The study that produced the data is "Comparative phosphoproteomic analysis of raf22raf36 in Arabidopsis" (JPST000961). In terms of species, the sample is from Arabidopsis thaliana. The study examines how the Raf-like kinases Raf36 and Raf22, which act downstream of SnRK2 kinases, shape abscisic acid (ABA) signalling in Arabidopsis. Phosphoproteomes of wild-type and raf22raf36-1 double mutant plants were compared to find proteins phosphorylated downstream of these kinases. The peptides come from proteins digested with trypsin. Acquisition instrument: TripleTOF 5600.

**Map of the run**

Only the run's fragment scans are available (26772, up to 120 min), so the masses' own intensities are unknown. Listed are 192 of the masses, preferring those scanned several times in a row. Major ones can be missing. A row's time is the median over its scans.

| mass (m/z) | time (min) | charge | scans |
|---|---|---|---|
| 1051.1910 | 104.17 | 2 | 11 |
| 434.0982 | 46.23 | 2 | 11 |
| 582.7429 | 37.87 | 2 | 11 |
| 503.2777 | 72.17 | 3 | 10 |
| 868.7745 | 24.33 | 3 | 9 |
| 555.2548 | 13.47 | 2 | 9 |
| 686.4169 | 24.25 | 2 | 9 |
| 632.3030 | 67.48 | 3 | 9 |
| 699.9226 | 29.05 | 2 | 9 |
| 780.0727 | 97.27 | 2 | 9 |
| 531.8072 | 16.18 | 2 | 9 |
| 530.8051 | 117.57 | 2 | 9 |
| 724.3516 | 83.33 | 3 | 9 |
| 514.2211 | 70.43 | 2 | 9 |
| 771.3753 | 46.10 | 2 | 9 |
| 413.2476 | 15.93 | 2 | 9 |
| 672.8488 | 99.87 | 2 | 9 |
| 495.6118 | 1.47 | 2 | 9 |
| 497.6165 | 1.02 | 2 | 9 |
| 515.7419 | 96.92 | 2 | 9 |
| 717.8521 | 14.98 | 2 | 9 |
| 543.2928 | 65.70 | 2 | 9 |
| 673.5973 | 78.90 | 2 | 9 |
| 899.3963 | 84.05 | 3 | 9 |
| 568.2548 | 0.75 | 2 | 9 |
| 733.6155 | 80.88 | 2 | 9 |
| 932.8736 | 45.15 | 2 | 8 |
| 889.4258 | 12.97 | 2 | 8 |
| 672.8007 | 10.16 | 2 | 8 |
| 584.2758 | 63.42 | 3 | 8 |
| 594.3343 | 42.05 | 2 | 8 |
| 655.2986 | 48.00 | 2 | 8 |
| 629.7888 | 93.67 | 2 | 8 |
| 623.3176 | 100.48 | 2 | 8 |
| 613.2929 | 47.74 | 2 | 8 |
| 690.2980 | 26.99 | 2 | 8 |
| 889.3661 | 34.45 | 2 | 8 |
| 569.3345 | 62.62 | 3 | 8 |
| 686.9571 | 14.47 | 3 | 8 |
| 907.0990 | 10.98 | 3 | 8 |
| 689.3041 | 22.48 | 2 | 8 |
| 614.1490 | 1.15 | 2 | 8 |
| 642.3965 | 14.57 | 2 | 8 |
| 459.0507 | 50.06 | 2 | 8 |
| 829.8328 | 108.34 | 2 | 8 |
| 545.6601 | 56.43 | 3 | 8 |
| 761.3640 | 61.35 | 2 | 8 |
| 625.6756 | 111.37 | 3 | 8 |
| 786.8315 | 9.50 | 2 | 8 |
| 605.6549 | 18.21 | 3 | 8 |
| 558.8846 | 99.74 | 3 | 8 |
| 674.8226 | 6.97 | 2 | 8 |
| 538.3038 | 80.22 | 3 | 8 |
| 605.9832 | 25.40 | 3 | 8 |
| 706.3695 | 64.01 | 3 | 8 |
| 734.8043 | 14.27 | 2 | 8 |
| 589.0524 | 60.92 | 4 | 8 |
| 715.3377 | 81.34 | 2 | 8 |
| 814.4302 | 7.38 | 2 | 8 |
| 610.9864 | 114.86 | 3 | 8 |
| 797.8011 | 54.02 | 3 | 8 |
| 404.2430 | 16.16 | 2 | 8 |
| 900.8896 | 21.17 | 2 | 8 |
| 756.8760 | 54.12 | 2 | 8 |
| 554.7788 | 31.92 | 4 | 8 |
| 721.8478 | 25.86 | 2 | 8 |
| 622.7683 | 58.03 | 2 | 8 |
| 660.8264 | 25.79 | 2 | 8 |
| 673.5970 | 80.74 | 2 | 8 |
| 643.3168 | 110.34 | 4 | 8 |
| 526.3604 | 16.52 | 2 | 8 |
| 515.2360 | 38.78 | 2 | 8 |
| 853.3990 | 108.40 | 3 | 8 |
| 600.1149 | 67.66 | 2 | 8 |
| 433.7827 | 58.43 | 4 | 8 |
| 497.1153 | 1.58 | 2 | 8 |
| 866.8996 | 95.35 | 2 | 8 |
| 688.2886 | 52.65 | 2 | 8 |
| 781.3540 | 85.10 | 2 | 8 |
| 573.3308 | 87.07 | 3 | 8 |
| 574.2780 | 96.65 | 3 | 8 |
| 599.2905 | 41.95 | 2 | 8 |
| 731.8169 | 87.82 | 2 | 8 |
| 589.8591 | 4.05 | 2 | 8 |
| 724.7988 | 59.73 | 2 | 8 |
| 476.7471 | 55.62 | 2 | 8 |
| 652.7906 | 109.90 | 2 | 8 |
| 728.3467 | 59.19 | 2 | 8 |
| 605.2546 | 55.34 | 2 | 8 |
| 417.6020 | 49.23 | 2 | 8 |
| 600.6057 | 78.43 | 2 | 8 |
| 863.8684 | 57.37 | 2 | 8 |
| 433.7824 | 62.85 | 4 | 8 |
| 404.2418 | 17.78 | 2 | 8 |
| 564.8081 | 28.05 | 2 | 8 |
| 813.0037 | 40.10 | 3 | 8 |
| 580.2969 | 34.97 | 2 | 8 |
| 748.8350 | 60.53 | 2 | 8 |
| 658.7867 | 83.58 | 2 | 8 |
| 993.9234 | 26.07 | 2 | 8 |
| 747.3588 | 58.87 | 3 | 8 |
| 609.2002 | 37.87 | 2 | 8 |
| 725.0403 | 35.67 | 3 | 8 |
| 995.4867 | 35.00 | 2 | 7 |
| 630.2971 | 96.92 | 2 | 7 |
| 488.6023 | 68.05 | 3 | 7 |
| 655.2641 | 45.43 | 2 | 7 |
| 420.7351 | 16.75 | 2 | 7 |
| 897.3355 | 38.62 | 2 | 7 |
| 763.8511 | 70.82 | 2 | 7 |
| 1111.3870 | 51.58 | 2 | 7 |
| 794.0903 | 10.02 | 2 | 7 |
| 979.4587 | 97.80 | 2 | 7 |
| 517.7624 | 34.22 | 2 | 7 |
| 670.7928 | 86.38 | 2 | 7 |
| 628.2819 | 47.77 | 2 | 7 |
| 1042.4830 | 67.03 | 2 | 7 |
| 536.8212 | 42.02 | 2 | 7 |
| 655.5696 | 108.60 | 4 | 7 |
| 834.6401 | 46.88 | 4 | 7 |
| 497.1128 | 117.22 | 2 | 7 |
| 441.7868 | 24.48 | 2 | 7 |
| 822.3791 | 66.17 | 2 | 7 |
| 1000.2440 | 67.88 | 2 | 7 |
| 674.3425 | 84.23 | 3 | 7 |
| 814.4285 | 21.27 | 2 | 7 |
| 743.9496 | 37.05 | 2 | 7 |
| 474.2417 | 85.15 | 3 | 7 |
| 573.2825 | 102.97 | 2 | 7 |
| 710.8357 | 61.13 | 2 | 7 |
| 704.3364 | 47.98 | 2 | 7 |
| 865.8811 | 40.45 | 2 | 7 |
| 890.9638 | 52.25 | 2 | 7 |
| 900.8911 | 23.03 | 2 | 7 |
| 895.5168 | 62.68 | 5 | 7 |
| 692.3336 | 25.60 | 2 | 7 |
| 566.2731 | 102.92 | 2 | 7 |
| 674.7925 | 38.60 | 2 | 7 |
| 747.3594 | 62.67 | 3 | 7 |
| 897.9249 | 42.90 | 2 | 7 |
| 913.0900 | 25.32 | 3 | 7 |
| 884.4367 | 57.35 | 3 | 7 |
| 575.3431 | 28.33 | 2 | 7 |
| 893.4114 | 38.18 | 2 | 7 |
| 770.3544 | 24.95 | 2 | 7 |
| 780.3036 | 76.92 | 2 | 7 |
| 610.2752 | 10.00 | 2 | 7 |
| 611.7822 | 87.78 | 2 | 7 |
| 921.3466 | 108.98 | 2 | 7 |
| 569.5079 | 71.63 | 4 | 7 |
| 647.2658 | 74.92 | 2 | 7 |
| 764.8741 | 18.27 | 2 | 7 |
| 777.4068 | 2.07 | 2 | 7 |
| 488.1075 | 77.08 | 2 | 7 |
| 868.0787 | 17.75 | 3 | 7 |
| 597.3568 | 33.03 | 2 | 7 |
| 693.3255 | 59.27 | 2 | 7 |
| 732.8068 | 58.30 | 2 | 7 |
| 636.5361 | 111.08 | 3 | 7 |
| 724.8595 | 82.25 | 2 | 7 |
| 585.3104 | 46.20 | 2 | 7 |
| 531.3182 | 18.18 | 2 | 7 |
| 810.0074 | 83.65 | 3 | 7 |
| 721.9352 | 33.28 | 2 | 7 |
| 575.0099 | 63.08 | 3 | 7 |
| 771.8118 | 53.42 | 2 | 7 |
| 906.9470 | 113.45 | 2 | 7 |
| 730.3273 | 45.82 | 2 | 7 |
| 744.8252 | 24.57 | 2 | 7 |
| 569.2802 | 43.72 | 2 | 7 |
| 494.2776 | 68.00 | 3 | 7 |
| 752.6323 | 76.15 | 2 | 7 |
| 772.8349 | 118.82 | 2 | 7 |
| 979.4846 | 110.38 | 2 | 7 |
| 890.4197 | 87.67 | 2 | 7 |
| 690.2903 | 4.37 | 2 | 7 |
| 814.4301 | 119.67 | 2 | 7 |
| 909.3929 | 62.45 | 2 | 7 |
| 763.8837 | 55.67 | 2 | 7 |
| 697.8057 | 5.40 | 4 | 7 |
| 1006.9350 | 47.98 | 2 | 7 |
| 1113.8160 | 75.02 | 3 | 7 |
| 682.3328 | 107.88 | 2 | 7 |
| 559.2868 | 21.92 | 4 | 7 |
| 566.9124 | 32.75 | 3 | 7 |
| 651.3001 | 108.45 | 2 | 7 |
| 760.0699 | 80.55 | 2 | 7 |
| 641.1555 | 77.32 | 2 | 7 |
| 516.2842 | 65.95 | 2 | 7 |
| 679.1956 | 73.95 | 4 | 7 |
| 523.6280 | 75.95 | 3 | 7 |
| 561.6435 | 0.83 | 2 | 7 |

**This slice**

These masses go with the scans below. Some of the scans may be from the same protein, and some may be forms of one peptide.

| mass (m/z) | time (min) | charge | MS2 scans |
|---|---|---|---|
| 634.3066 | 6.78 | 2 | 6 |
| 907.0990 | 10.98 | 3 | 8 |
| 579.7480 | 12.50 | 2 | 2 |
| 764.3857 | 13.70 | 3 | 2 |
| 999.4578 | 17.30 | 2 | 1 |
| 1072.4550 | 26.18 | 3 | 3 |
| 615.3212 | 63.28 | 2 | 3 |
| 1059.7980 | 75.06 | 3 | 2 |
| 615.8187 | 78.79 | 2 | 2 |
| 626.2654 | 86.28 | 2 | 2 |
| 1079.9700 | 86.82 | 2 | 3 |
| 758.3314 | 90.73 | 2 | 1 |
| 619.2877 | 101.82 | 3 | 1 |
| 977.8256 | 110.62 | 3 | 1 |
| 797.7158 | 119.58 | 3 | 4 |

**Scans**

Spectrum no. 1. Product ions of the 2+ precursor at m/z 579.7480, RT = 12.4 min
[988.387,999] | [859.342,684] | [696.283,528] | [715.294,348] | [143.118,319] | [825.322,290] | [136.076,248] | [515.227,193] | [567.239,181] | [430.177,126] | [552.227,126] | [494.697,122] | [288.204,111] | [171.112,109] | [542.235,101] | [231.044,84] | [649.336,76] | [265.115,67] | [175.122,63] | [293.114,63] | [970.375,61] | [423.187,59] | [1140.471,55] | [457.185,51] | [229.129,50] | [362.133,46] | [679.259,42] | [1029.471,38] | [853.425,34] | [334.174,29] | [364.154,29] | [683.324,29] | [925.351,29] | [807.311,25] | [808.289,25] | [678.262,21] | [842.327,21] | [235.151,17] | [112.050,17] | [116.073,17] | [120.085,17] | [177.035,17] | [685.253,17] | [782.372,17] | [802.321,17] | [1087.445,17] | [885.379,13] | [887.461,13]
Fragment ions:
136.076 imm Y
143.118 a2
171.112 b2
175.122 y1
288.204 y2
293.114 YE internal
334.174 b3
494.697 y5^2+
679.259 y3-NH3
696.283 y3
807.311 y4-H2O
808.289 y4-NH3
825.322 y4
970.375 y5-H2O
988.387 y5
1087.445 y6
Call: AVYEC(gsh)LR - probable, 90%

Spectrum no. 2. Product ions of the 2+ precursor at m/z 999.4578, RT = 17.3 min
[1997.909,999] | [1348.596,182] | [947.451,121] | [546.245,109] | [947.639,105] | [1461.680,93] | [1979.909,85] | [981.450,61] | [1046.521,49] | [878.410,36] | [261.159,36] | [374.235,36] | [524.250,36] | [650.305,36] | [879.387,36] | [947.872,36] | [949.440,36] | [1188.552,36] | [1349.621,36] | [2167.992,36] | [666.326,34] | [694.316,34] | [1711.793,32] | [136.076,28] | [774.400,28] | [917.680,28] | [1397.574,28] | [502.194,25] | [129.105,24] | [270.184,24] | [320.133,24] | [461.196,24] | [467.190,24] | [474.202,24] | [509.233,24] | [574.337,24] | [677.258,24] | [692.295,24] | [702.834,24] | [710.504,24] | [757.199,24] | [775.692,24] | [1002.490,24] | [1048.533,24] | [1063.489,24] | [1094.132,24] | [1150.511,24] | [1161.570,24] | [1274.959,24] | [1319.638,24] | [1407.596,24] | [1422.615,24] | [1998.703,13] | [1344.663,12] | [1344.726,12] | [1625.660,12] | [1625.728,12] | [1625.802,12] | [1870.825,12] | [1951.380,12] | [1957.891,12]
Fragment ions:
136.076 imm Y
261.159 y2
374.235 y3
650.305 b6
1002.490 y9
1188.552 y11
1348.596 y12
1407.596 b13-NH3
1461.680 y13
1711.793 y15
1997.909 prec
Call: QASSYIC(cam)DAGEELAELNK - probable, 90%

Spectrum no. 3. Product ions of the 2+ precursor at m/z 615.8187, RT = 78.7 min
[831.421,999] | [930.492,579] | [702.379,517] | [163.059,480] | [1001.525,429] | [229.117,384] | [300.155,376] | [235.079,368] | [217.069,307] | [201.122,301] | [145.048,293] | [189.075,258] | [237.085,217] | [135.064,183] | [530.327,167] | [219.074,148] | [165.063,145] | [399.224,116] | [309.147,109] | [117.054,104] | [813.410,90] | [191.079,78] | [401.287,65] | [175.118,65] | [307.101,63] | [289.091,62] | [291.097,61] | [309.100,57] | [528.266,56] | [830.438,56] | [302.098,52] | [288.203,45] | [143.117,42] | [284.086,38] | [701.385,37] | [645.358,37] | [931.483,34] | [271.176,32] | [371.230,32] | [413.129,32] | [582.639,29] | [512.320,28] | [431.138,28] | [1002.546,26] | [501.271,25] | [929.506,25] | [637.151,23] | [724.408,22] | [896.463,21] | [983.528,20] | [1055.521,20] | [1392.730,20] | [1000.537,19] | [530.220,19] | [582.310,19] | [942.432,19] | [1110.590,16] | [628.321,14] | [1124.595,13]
Fragment ions:
175.118 y1
201.122 a2
229.117 b2
271.176 y2-NH3
284.086 GN(deam)E-H2O internal
288.203 y2
300.155 b3
302.098 GN(deam)E internal
401.287 y3
512.320 y4-H2O
530.327 y4
628.321 y5-NH3
645.358 y5
702.379 y6
813.410 y7-NH3
830.438 y7
931.483 y8
Call: DLATQGN(deam)EIIR - secure, 99%

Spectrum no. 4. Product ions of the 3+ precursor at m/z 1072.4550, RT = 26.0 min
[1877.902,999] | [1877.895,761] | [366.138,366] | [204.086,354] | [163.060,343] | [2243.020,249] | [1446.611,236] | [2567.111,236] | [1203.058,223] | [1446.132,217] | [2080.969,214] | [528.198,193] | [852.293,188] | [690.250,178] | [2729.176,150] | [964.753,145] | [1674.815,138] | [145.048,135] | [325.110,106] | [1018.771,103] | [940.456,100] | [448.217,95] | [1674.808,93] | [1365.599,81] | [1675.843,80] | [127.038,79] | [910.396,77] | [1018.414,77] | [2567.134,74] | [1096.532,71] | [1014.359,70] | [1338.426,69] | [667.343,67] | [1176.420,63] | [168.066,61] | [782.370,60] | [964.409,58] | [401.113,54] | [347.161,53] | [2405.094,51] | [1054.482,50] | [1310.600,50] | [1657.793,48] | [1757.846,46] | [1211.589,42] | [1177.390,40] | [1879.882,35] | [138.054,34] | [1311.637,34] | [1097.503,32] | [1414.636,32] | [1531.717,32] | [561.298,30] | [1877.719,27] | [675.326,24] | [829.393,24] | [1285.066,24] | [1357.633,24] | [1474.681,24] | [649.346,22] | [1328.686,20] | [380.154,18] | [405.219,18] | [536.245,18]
Fragment ions:
138.054 HexNAc fragment oxonium
168.066 HexNAc-2H2O oxonium
204.086 HexNAc oxonium
366.138 HexHexNAc oxonium
448.217 y4
561.298 y5
667.343 b6
782.370 b7
1357.633 y12
1674.815 Y0
1877.895 Y1
2080.969 Y2
2243.020 Y3
2567.134 Y5
Call: FGLSYVDFAN(HexNAc2Hex7)ITGDR - probable, 90%

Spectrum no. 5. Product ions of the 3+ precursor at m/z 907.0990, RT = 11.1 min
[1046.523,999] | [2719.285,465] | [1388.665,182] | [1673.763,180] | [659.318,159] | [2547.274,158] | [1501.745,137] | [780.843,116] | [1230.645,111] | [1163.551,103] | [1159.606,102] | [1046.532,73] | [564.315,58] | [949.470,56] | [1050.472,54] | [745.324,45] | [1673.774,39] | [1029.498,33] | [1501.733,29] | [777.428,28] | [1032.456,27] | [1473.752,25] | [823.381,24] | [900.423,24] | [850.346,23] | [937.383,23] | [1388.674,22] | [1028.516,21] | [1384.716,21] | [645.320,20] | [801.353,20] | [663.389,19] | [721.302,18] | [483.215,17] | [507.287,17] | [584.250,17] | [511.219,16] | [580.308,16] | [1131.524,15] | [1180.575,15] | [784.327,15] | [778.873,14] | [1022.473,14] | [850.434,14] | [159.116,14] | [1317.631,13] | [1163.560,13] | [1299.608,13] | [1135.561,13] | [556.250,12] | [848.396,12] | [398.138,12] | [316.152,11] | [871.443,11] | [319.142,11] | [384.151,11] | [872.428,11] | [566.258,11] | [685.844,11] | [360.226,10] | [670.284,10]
Fragment ions:
580.308 b12^2+
780.843 y13^2+
1028.516 b11-H2O
1029.498 b11-NH3
1046.523 b11
1131.524 b21^2+
1159.606 b12
1230.645 b13
1673.774 y14
2547.274 y23-H2O
Call: GPAIGS(ph)QGKVALAFEDNC(cam)AS(ph)KIGIR - uncertain, 60%

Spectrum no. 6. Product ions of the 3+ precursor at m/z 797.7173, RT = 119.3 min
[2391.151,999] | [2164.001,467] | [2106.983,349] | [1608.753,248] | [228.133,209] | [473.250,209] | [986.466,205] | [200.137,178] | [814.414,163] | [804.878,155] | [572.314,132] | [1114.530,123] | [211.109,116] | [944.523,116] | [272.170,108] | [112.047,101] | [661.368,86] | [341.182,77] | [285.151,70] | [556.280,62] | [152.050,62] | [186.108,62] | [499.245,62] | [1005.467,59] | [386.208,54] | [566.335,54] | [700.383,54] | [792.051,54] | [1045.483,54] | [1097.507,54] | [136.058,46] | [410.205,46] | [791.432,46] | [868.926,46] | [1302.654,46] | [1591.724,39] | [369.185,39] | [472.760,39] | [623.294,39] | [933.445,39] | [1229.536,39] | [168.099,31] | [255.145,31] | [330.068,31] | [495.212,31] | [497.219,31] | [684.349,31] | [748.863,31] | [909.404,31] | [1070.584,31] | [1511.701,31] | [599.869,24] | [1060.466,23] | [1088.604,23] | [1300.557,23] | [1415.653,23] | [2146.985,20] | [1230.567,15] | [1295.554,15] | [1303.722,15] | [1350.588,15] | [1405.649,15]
Fragment ions:
200.137 a2
211.109 b2-NH3
228.133 b2
255.145 y2-NH3
272.170 y2
285.151 b3
369.185 y3-NH3
386.208 y3
473.250 y4
572.314 y5
700.383 y6
792.051 prec-NH3^3+
804.878 y15^2+
814.414 y7
868.926 y16^2+
933.445 y17^2+
986.466 y9
1005.467 y19^2+
1045.483 y20-NH3^2+
1060.466 b21^2+
1097.507 y10-NH3
1114.530 y10
1229.536 y11
1405.649 b14
1511.701 y14
1591.724 y15-NH3
1608.753 y15
2106.983 y20
2146.985 y21-NH3
2164.001 y21
Call: NLGPGSEKPPNADQGDNQVSNPR - secure, 99%

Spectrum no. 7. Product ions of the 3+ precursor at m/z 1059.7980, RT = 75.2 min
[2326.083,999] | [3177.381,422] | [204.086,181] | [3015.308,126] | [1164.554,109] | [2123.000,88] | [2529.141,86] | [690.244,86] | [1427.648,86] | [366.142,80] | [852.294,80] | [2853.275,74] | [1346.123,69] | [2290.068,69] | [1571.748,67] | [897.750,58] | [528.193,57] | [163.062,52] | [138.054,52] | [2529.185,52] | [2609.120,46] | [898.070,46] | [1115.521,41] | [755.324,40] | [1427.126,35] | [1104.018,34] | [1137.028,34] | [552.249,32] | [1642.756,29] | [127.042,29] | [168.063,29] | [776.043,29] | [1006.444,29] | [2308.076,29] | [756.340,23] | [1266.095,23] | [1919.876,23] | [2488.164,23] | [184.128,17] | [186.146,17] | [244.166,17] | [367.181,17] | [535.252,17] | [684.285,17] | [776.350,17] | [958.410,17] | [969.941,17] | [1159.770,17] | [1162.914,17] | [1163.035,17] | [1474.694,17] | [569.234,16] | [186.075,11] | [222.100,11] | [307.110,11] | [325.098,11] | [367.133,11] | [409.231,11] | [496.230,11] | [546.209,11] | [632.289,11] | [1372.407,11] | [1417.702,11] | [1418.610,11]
Fragment ions:
138.054 HexNAc fragment oxonium
168.063 HexNAc-2H2O oxonium
186.075 HexNAc-H2O oxonium
204.086 HexNAc oxonium
244.166 y2
366.142 HexHexNAc oxonium
367.181 y5^2+
528.193 Hex2HexNAc oxonium
552.249 b6
632.289 b7-NH3
776.043 Y1^3+
897.750 Y3^3+
1346.123 Y3^2+
1417.702 y12
1427.126 Y4^2+
1474.694 y13
1571.748 y14
1919.876 y18-H2O
2123.000 Y0
2326.083 Y1
2529.141 Y2
2853.275 Y4
3015.308 Y5
3177.381 prec
Call: N(HexNAc2Hex4)ATGHAPGPPFNAASYYYPK - probable, 90%

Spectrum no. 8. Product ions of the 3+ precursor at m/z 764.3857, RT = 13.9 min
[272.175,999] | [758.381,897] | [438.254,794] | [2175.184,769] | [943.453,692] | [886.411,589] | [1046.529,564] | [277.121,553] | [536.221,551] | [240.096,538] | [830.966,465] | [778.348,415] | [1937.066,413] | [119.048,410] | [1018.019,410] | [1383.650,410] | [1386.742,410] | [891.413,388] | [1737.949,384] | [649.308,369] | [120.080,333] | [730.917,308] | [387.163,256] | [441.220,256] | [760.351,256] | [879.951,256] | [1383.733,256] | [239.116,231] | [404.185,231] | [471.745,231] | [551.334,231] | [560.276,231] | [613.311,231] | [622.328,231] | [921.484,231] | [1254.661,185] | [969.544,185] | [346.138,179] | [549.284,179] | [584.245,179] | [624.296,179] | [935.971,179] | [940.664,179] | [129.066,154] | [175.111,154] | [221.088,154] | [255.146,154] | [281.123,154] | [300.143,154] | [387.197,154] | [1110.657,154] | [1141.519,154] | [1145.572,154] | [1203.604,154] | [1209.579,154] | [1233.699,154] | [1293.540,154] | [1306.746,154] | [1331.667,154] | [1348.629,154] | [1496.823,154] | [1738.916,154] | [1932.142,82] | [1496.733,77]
Fragment ions:
120.080 imm F
239.116 b2-H2O
240.096 b2-NH3
255.146 y2-NH3
272.175 y2
277.121 FE internal
387.163 b3-NH3
404.185 b3
438.254 y4-H3PO4
471.745 b8-H2O^2+
536.221 y4
551.334 y5-H3PO4
649.308 y5
730.917 y13-H3PO4^2+
758.381 prec-H2O^3+
760.351 y6-H2O
778.348 y6
830.966 y15-H3PO4^2+
879.951 y15^2+
935.971 y16-NH3^2+
943.453 b8-NH3
1018.019 y17^2+
1233.699 y11-H3PO4
1254.661 b11-NH3
1331.667 y11
1737.949 b15-H2O
1738.916 b15-NH3
1937.066 y17-H3PO4
Call: QQFESIARPTLEIEIPS(ph)PR - secure, 99%

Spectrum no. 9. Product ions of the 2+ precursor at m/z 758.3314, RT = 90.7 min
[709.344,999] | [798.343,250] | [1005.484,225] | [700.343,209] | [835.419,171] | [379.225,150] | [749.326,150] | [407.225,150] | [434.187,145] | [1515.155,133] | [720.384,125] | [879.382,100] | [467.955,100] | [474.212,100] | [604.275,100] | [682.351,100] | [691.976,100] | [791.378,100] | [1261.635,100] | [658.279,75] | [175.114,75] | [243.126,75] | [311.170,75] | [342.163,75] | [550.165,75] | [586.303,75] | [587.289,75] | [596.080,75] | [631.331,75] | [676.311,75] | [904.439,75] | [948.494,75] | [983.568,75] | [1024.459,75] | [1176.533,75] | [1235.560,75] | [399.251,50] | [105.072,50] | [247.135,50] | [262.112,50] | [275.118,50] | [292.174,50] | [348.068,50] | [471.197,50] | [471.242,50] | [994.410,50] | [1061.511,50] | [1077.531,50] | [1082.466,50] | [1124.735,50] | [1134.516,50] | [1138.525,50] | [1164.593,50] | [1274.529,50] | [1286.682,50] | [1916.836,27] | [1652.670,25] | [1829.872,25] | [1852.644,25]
Fragment ions:
407.225 y3
550.165 b5-H2O
631.331 y11^2+
709.344 prec-H3PO4^2+
720.384 y6
749.326 prec-H2O^2+
835.419 y7
948.494 y8
994.410 b9
1077.531 y9
1164.593 y10
1261.635 y11
Call: SS(ph)PSELDVVDPYK - uncertain, 50%; else S(ph)SPSELDVVDPYK - uncertain, 45%
Positional isomers that this scan does not fully resolve.

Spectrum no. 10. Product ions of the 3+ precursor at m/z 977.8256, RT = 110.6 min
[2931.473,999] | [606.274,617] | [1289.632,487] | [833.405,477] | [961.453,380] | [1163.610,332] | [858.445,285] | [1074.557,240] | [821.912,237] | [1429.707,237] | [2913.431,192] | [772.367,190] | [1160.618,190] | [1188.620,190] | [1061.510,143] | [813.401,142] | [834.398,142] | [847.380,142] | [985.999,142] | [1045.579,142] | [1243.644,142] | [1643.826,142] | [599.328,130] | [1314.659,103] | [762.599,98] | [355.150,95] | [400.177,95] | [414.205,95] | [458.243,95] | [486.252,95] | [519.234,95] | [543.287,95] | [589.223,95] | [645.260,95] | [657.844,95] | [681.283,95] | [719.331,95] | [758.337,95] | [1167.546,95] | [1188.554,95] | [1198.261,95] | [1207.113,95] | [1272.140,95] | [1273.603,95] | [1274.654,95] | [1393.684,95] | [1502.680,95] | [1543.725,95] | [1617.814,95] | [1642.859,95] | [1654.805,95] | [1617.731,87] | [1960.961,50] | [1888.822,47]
Fragment ions:
486.252 b4
519.234 y4
599.328 b5
606.274 y5
657.844 b13^2+
772.367 b15^2+
813.401 b16-NH3^2+
821.912 b16^2+
833.405 y7
858.445 b8
961.453 y8
985.999 b19^2+
1074.557 y9
1163.610 b22^2+
1207.113 b23^2+
1243.644 b12
1289.632 y11
1314.659 b13
1393.684 y26-NH3^2+
1429.707 b14
1543.725 b15
1617.731 y14
1642.859 b16
Call: KIDELSTANGTLADNVTNLQNISEENK - probable, 90%

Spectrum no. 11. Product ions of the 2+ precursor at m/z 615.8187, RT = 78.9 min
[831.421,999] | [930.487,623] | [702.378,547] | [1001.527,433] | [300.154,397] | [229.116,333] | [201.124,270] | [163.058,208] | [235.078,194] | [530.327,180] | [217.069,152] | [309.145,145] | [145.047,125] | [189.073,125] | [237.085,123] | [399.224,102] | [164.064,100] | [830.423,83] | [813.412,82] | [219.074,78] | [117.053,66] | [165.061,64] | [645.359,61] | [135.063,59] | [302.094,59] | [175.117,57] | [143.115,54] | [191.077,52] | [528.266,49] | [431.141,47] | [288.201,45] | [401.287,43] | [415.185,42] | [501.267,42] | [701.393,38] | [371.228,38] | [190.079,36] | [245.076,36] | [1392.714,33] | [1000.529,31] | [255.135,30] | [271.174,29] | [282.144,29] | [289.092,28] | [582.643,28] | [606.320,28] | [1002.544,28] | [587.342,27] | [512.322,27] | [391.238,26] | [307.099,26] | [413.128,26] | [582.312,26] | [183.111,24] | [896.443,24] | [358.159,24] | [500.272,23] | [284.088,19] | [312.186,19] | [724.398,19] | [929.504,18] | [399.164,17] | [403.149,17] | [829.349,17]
The same precursor as scan 3 and at about the same time. Recurring here: scan 3's b3, y1, y2, y3, y4, y5, y6 and y7.
Fragment ions:
175.117 y1
201.124 a2
229.116 b2
271.174 y2-NH3
282.144 b3-H2O
284.088 GN(deam)E-H2O internal
288.201 y2
300.154 b3
302.094 GN(deam)E internal
358.159 N(deam)EI internal
401.287 y3
512.322 y4-H2O
530.327 y4
645.359 y5
702.378 y6
813.412 y7-NH3
830.423 y7
Call: DLATQGN(deam)EIIR - secure, 99%

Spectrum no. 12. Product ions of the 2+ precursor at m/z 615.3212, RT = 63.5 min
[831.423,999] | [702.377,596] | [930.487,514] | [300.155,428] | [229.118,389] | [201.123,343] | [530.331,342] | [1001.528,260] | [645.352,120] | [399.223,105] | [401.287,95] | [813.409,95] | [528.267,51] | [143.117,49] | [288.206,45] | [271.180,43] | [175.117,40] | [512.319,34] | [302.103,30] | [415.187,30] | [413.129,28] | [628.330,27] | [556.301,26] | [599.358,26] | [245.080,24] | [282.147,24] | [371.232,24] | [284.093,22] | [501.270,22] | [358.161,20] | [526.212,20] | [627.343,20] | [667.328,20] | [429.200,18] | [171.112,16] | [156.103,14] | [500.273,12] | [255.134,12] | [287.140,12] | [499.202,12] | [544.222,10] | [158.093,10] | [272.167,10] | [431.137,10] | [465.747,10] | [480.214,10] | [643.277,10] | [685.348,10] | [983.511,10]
Relative to scan 3, this peptide measures about 1.00 Da lighter. Recurring here: that scan's b2, b3, y1, y2, y3 and y4. Shifted by that mass: that scan's y8 to 930.487.
Fragment ions:
158.093 y1-NH3
175.117 y1
201.123 a2
229.118 b2
271.180 y2-NH3
282.147 b3-H2O
288.206 y2
300.155 b3
401.287 y3
465.747 y8^2+
501.270 y9^2+
512.319 y4-H2O
530.331 y4
627.343 y5-NH3
930.487 y8
983.511 y9-H2O
1001.528 y9
Call: DLATQGNEIIR - probable, 90%

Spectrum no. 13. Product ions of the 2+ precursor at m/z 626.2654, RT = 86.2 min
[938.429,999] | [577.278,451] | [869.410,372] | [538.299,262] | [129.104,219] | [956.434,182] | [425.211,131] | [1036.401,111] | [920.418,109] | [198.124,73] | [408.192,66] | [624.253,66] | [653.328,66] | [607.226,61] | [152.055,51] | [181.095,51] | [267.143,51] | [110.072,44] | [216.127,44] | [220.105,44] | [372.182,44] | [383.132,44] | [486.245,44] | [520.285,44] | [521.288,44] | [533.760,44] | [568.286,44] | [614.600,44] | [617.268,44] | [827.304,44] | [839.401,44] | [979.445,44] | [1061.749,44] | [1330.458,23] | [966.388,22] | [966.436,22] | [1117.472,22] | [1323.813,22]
Fragment ions:
198.124 b2-H3PO4
372.182 b4-H3PO4
383.132 b3
408.192 y3-NH3
425.211 y3
520.285 y4-H2O
533.760 y9-H2O^2+
538.299 y4
577.278 prec-H3PO4^2+
617.268 prec-H2O^2+
653.328 y5
827.304 b7
869.410 y7
938.429 y8-H2O
956.434 y8
979.445 b9-H3PO4
Call: S(ph)KSSEDIYSR - uncertain, 60%; else SKS(ph)SEDIYSR - uncertain, 40%
Positional isomers that this scan does not fully resolve.

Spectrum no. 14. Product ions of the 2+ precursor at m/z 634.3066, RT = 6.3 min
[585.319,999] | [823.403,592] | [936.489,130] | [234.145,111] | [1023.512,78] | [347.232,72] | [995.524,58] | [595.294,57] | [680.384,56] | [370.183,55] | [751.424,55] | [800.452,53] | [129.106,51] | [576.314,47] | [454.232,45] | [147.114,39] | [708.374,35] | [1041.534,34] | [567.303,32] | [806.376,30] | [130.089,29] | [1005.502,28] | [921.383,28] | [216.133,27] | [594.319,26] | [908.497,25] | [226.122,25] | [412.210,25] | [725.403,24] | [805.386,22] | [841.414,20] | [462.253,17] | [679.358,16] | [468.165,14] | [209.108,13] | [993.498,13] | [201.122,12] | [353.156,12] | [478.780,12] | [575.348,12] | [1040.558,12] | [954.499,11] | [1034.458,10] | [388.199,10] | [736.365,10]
Fragment ions:
147.114 y1
201.122 LS internal
216.133 y2-H2O
234.145 y2
347.232 y3
370.183 b4-H3PO4
412.210 b8-H3PO4^2+
454.232 PQLD internal
462.253 y4
468.165 b4
478.780 y8^2+
575.348 y5
585.319 prec-H3PO4^2+
595.294 b6-H3PO4
708.374 b7-H3PO4
800.452 y7
823.403 b8-H3PO4
921.383 b8
936.489 b9-H3PO4
1023.512 b10-H3PO4
1034.458 b9
Call: S(ph)GSRPQLDLSK - uncertain, 60%; else SGS(ph)RPQLDLSK - uncertain, 40%
Positional isomers that this scan does not fully resolve.

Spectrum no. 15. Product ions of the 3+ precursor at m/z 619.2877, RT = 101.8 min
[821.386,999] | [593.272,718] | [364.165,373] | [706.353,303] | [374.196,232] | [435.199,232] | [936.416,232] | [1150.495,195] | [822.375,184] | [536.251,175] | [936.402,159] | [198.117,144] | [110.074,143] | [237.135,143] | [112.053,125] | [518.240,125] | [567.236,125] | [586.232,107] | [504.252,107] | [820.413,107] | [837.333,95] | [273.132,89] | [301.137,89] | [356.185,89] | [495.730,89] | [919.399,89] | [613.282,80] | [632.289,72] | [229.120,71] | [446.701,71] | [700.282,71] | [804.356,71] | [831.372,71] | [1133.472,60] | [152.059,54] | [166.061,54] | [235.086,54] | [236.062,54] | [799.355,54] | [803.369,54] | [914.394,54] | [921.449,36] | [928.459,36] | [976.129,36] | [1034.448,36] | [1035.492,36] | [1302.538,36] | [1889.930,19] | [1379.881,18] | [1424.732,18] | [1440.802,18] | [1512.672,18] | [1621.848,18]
Fragment ions:
110.074 imm H
229.120 DL internal
364.165 y3
435.199 y4
518.240 b8^2+
536.251 y5
567.236 b9-NH3^2+
593.272 y6
613.282 prec-H2O^3+
706.353 y7
803.369 y8-H2O
804.356 b6-H2O
821.386 y8
822.375 b6
919.399 b7-NH3
936.416 b7
1035.492 b8
1133.472 b9-NH3
1150.495 b9
Call: HHYNRNNVDLGTAC(cam)GK - secure, 99%

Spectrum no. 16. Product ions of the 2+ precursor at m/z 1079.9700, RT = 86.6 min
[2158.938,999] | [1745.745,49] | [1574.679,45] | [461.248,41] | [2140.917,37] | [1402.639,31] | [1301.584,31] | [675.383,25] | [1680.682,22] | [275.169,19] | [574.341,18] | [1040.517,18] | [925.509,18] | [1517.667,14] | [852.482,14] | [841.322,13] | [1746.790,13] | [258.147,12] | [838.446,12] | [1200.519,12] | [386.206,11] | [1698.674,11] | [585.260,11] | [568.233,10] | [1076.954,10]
Fragment ions:
258.147 y2-NH3
275.169 y2
461.248 y3
568.233 b7-NH3
574.341 y4
585.260 b7
675.383 y5
838.446 y6
841.322 b10-NH3
1040.517 y8
1200.519 y9
1301.584 y10
1402.639 y11
1517.667 y12
1574.679 y13
1680.682 b17-H2O
1698.674 b17
1745.745 y15
2158.938 prec
Call: GGADLGNGDTTC(cam)DSYTLWQK - secure, 99%

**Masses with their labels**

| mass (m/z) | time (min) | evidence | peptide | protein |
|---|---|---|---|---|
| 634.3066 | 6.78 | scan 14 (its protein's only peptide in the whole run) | S(ph)GSRPQLDLSK (site uncertain) | PANK2 (rests on one peptide) |
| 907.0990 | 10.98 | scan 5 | GPAIGS(ph)QGKVALAFEDNC(cam)AS(ph)KIGIR (uncertain) | AAA+ ATPase domain-containing protein (A0A178UYB6), if the peptide is right |
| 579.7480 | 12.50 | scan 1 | AVYEC(gsh)LR | rbcL (or a close relative) |
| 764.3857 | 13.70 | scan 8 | QQFESIARPTLEIEIPS(ph)PR | At5g13560 (Q8GY46) |
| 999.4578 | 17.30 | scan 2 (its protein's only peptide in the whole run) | QASSYIC(cam)DAGEELAELNK | ZDS1 (rests on one peptide) |
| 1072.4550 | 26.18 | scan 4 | FGLSYVDFAN(HexNAc2Hex7)ITGDR | TGG1 |
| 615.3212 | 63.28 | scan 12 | DLATQGNEIIR | a variant or close relative of rbcL |
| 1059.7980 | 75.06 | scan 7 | N(HexNAc2Hex4)ATGHAPGPPFNAASYYYPK | TGG1 |
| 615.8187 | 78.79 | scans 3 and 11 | DLATQGN(deam)EIIR | a variant or close relative of rbcL |
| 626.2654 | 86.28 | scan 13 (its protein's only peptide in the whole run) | S(ph)KSSEDIYSR (site uncertain) | AGD7 (rests on one peptide) |
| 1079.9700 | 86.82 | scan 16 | GGADLGNGDTTC(cam)DSYTLWQK | TGG1 |
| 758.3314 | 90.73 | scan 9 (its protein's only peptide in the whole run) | SS(ph)PSELDVVDPYK (site uncertain) | NPF2.13 (rests on one peptide) |
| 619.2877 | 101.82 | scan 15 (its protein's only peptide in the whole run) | HHYNRNNVDLGTAC(cam)GK | RPL30A (rests on one peptide) |
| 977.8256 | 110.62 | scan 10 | KIDELSTANGTLADNVTNLQNISEENK | At1g65010 |
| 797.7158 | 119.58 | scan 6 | NLGPGSEKPPNADQGDNQVSNPR | At5g13560 (Q8GY46) |

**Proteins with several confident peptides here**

- Scans 1, 3, 11 and 12: 2 peptides of Ribulose bisphosphate carboxylase large chain (rbcL, O03042) or of its close relatives.
- Scans 4, 7 and 16: 3 peptides of Myrosinase 1 (TGG1, P37702). These scans cover residues 80-99, 379-398 and 484-498 of its 541 residues.
- Scans 6 and 8: 2 peptides of At5g13560 (At5g13560, Q8GY46). These scans cover residues 492-514 and 569-587 of its 679 residues.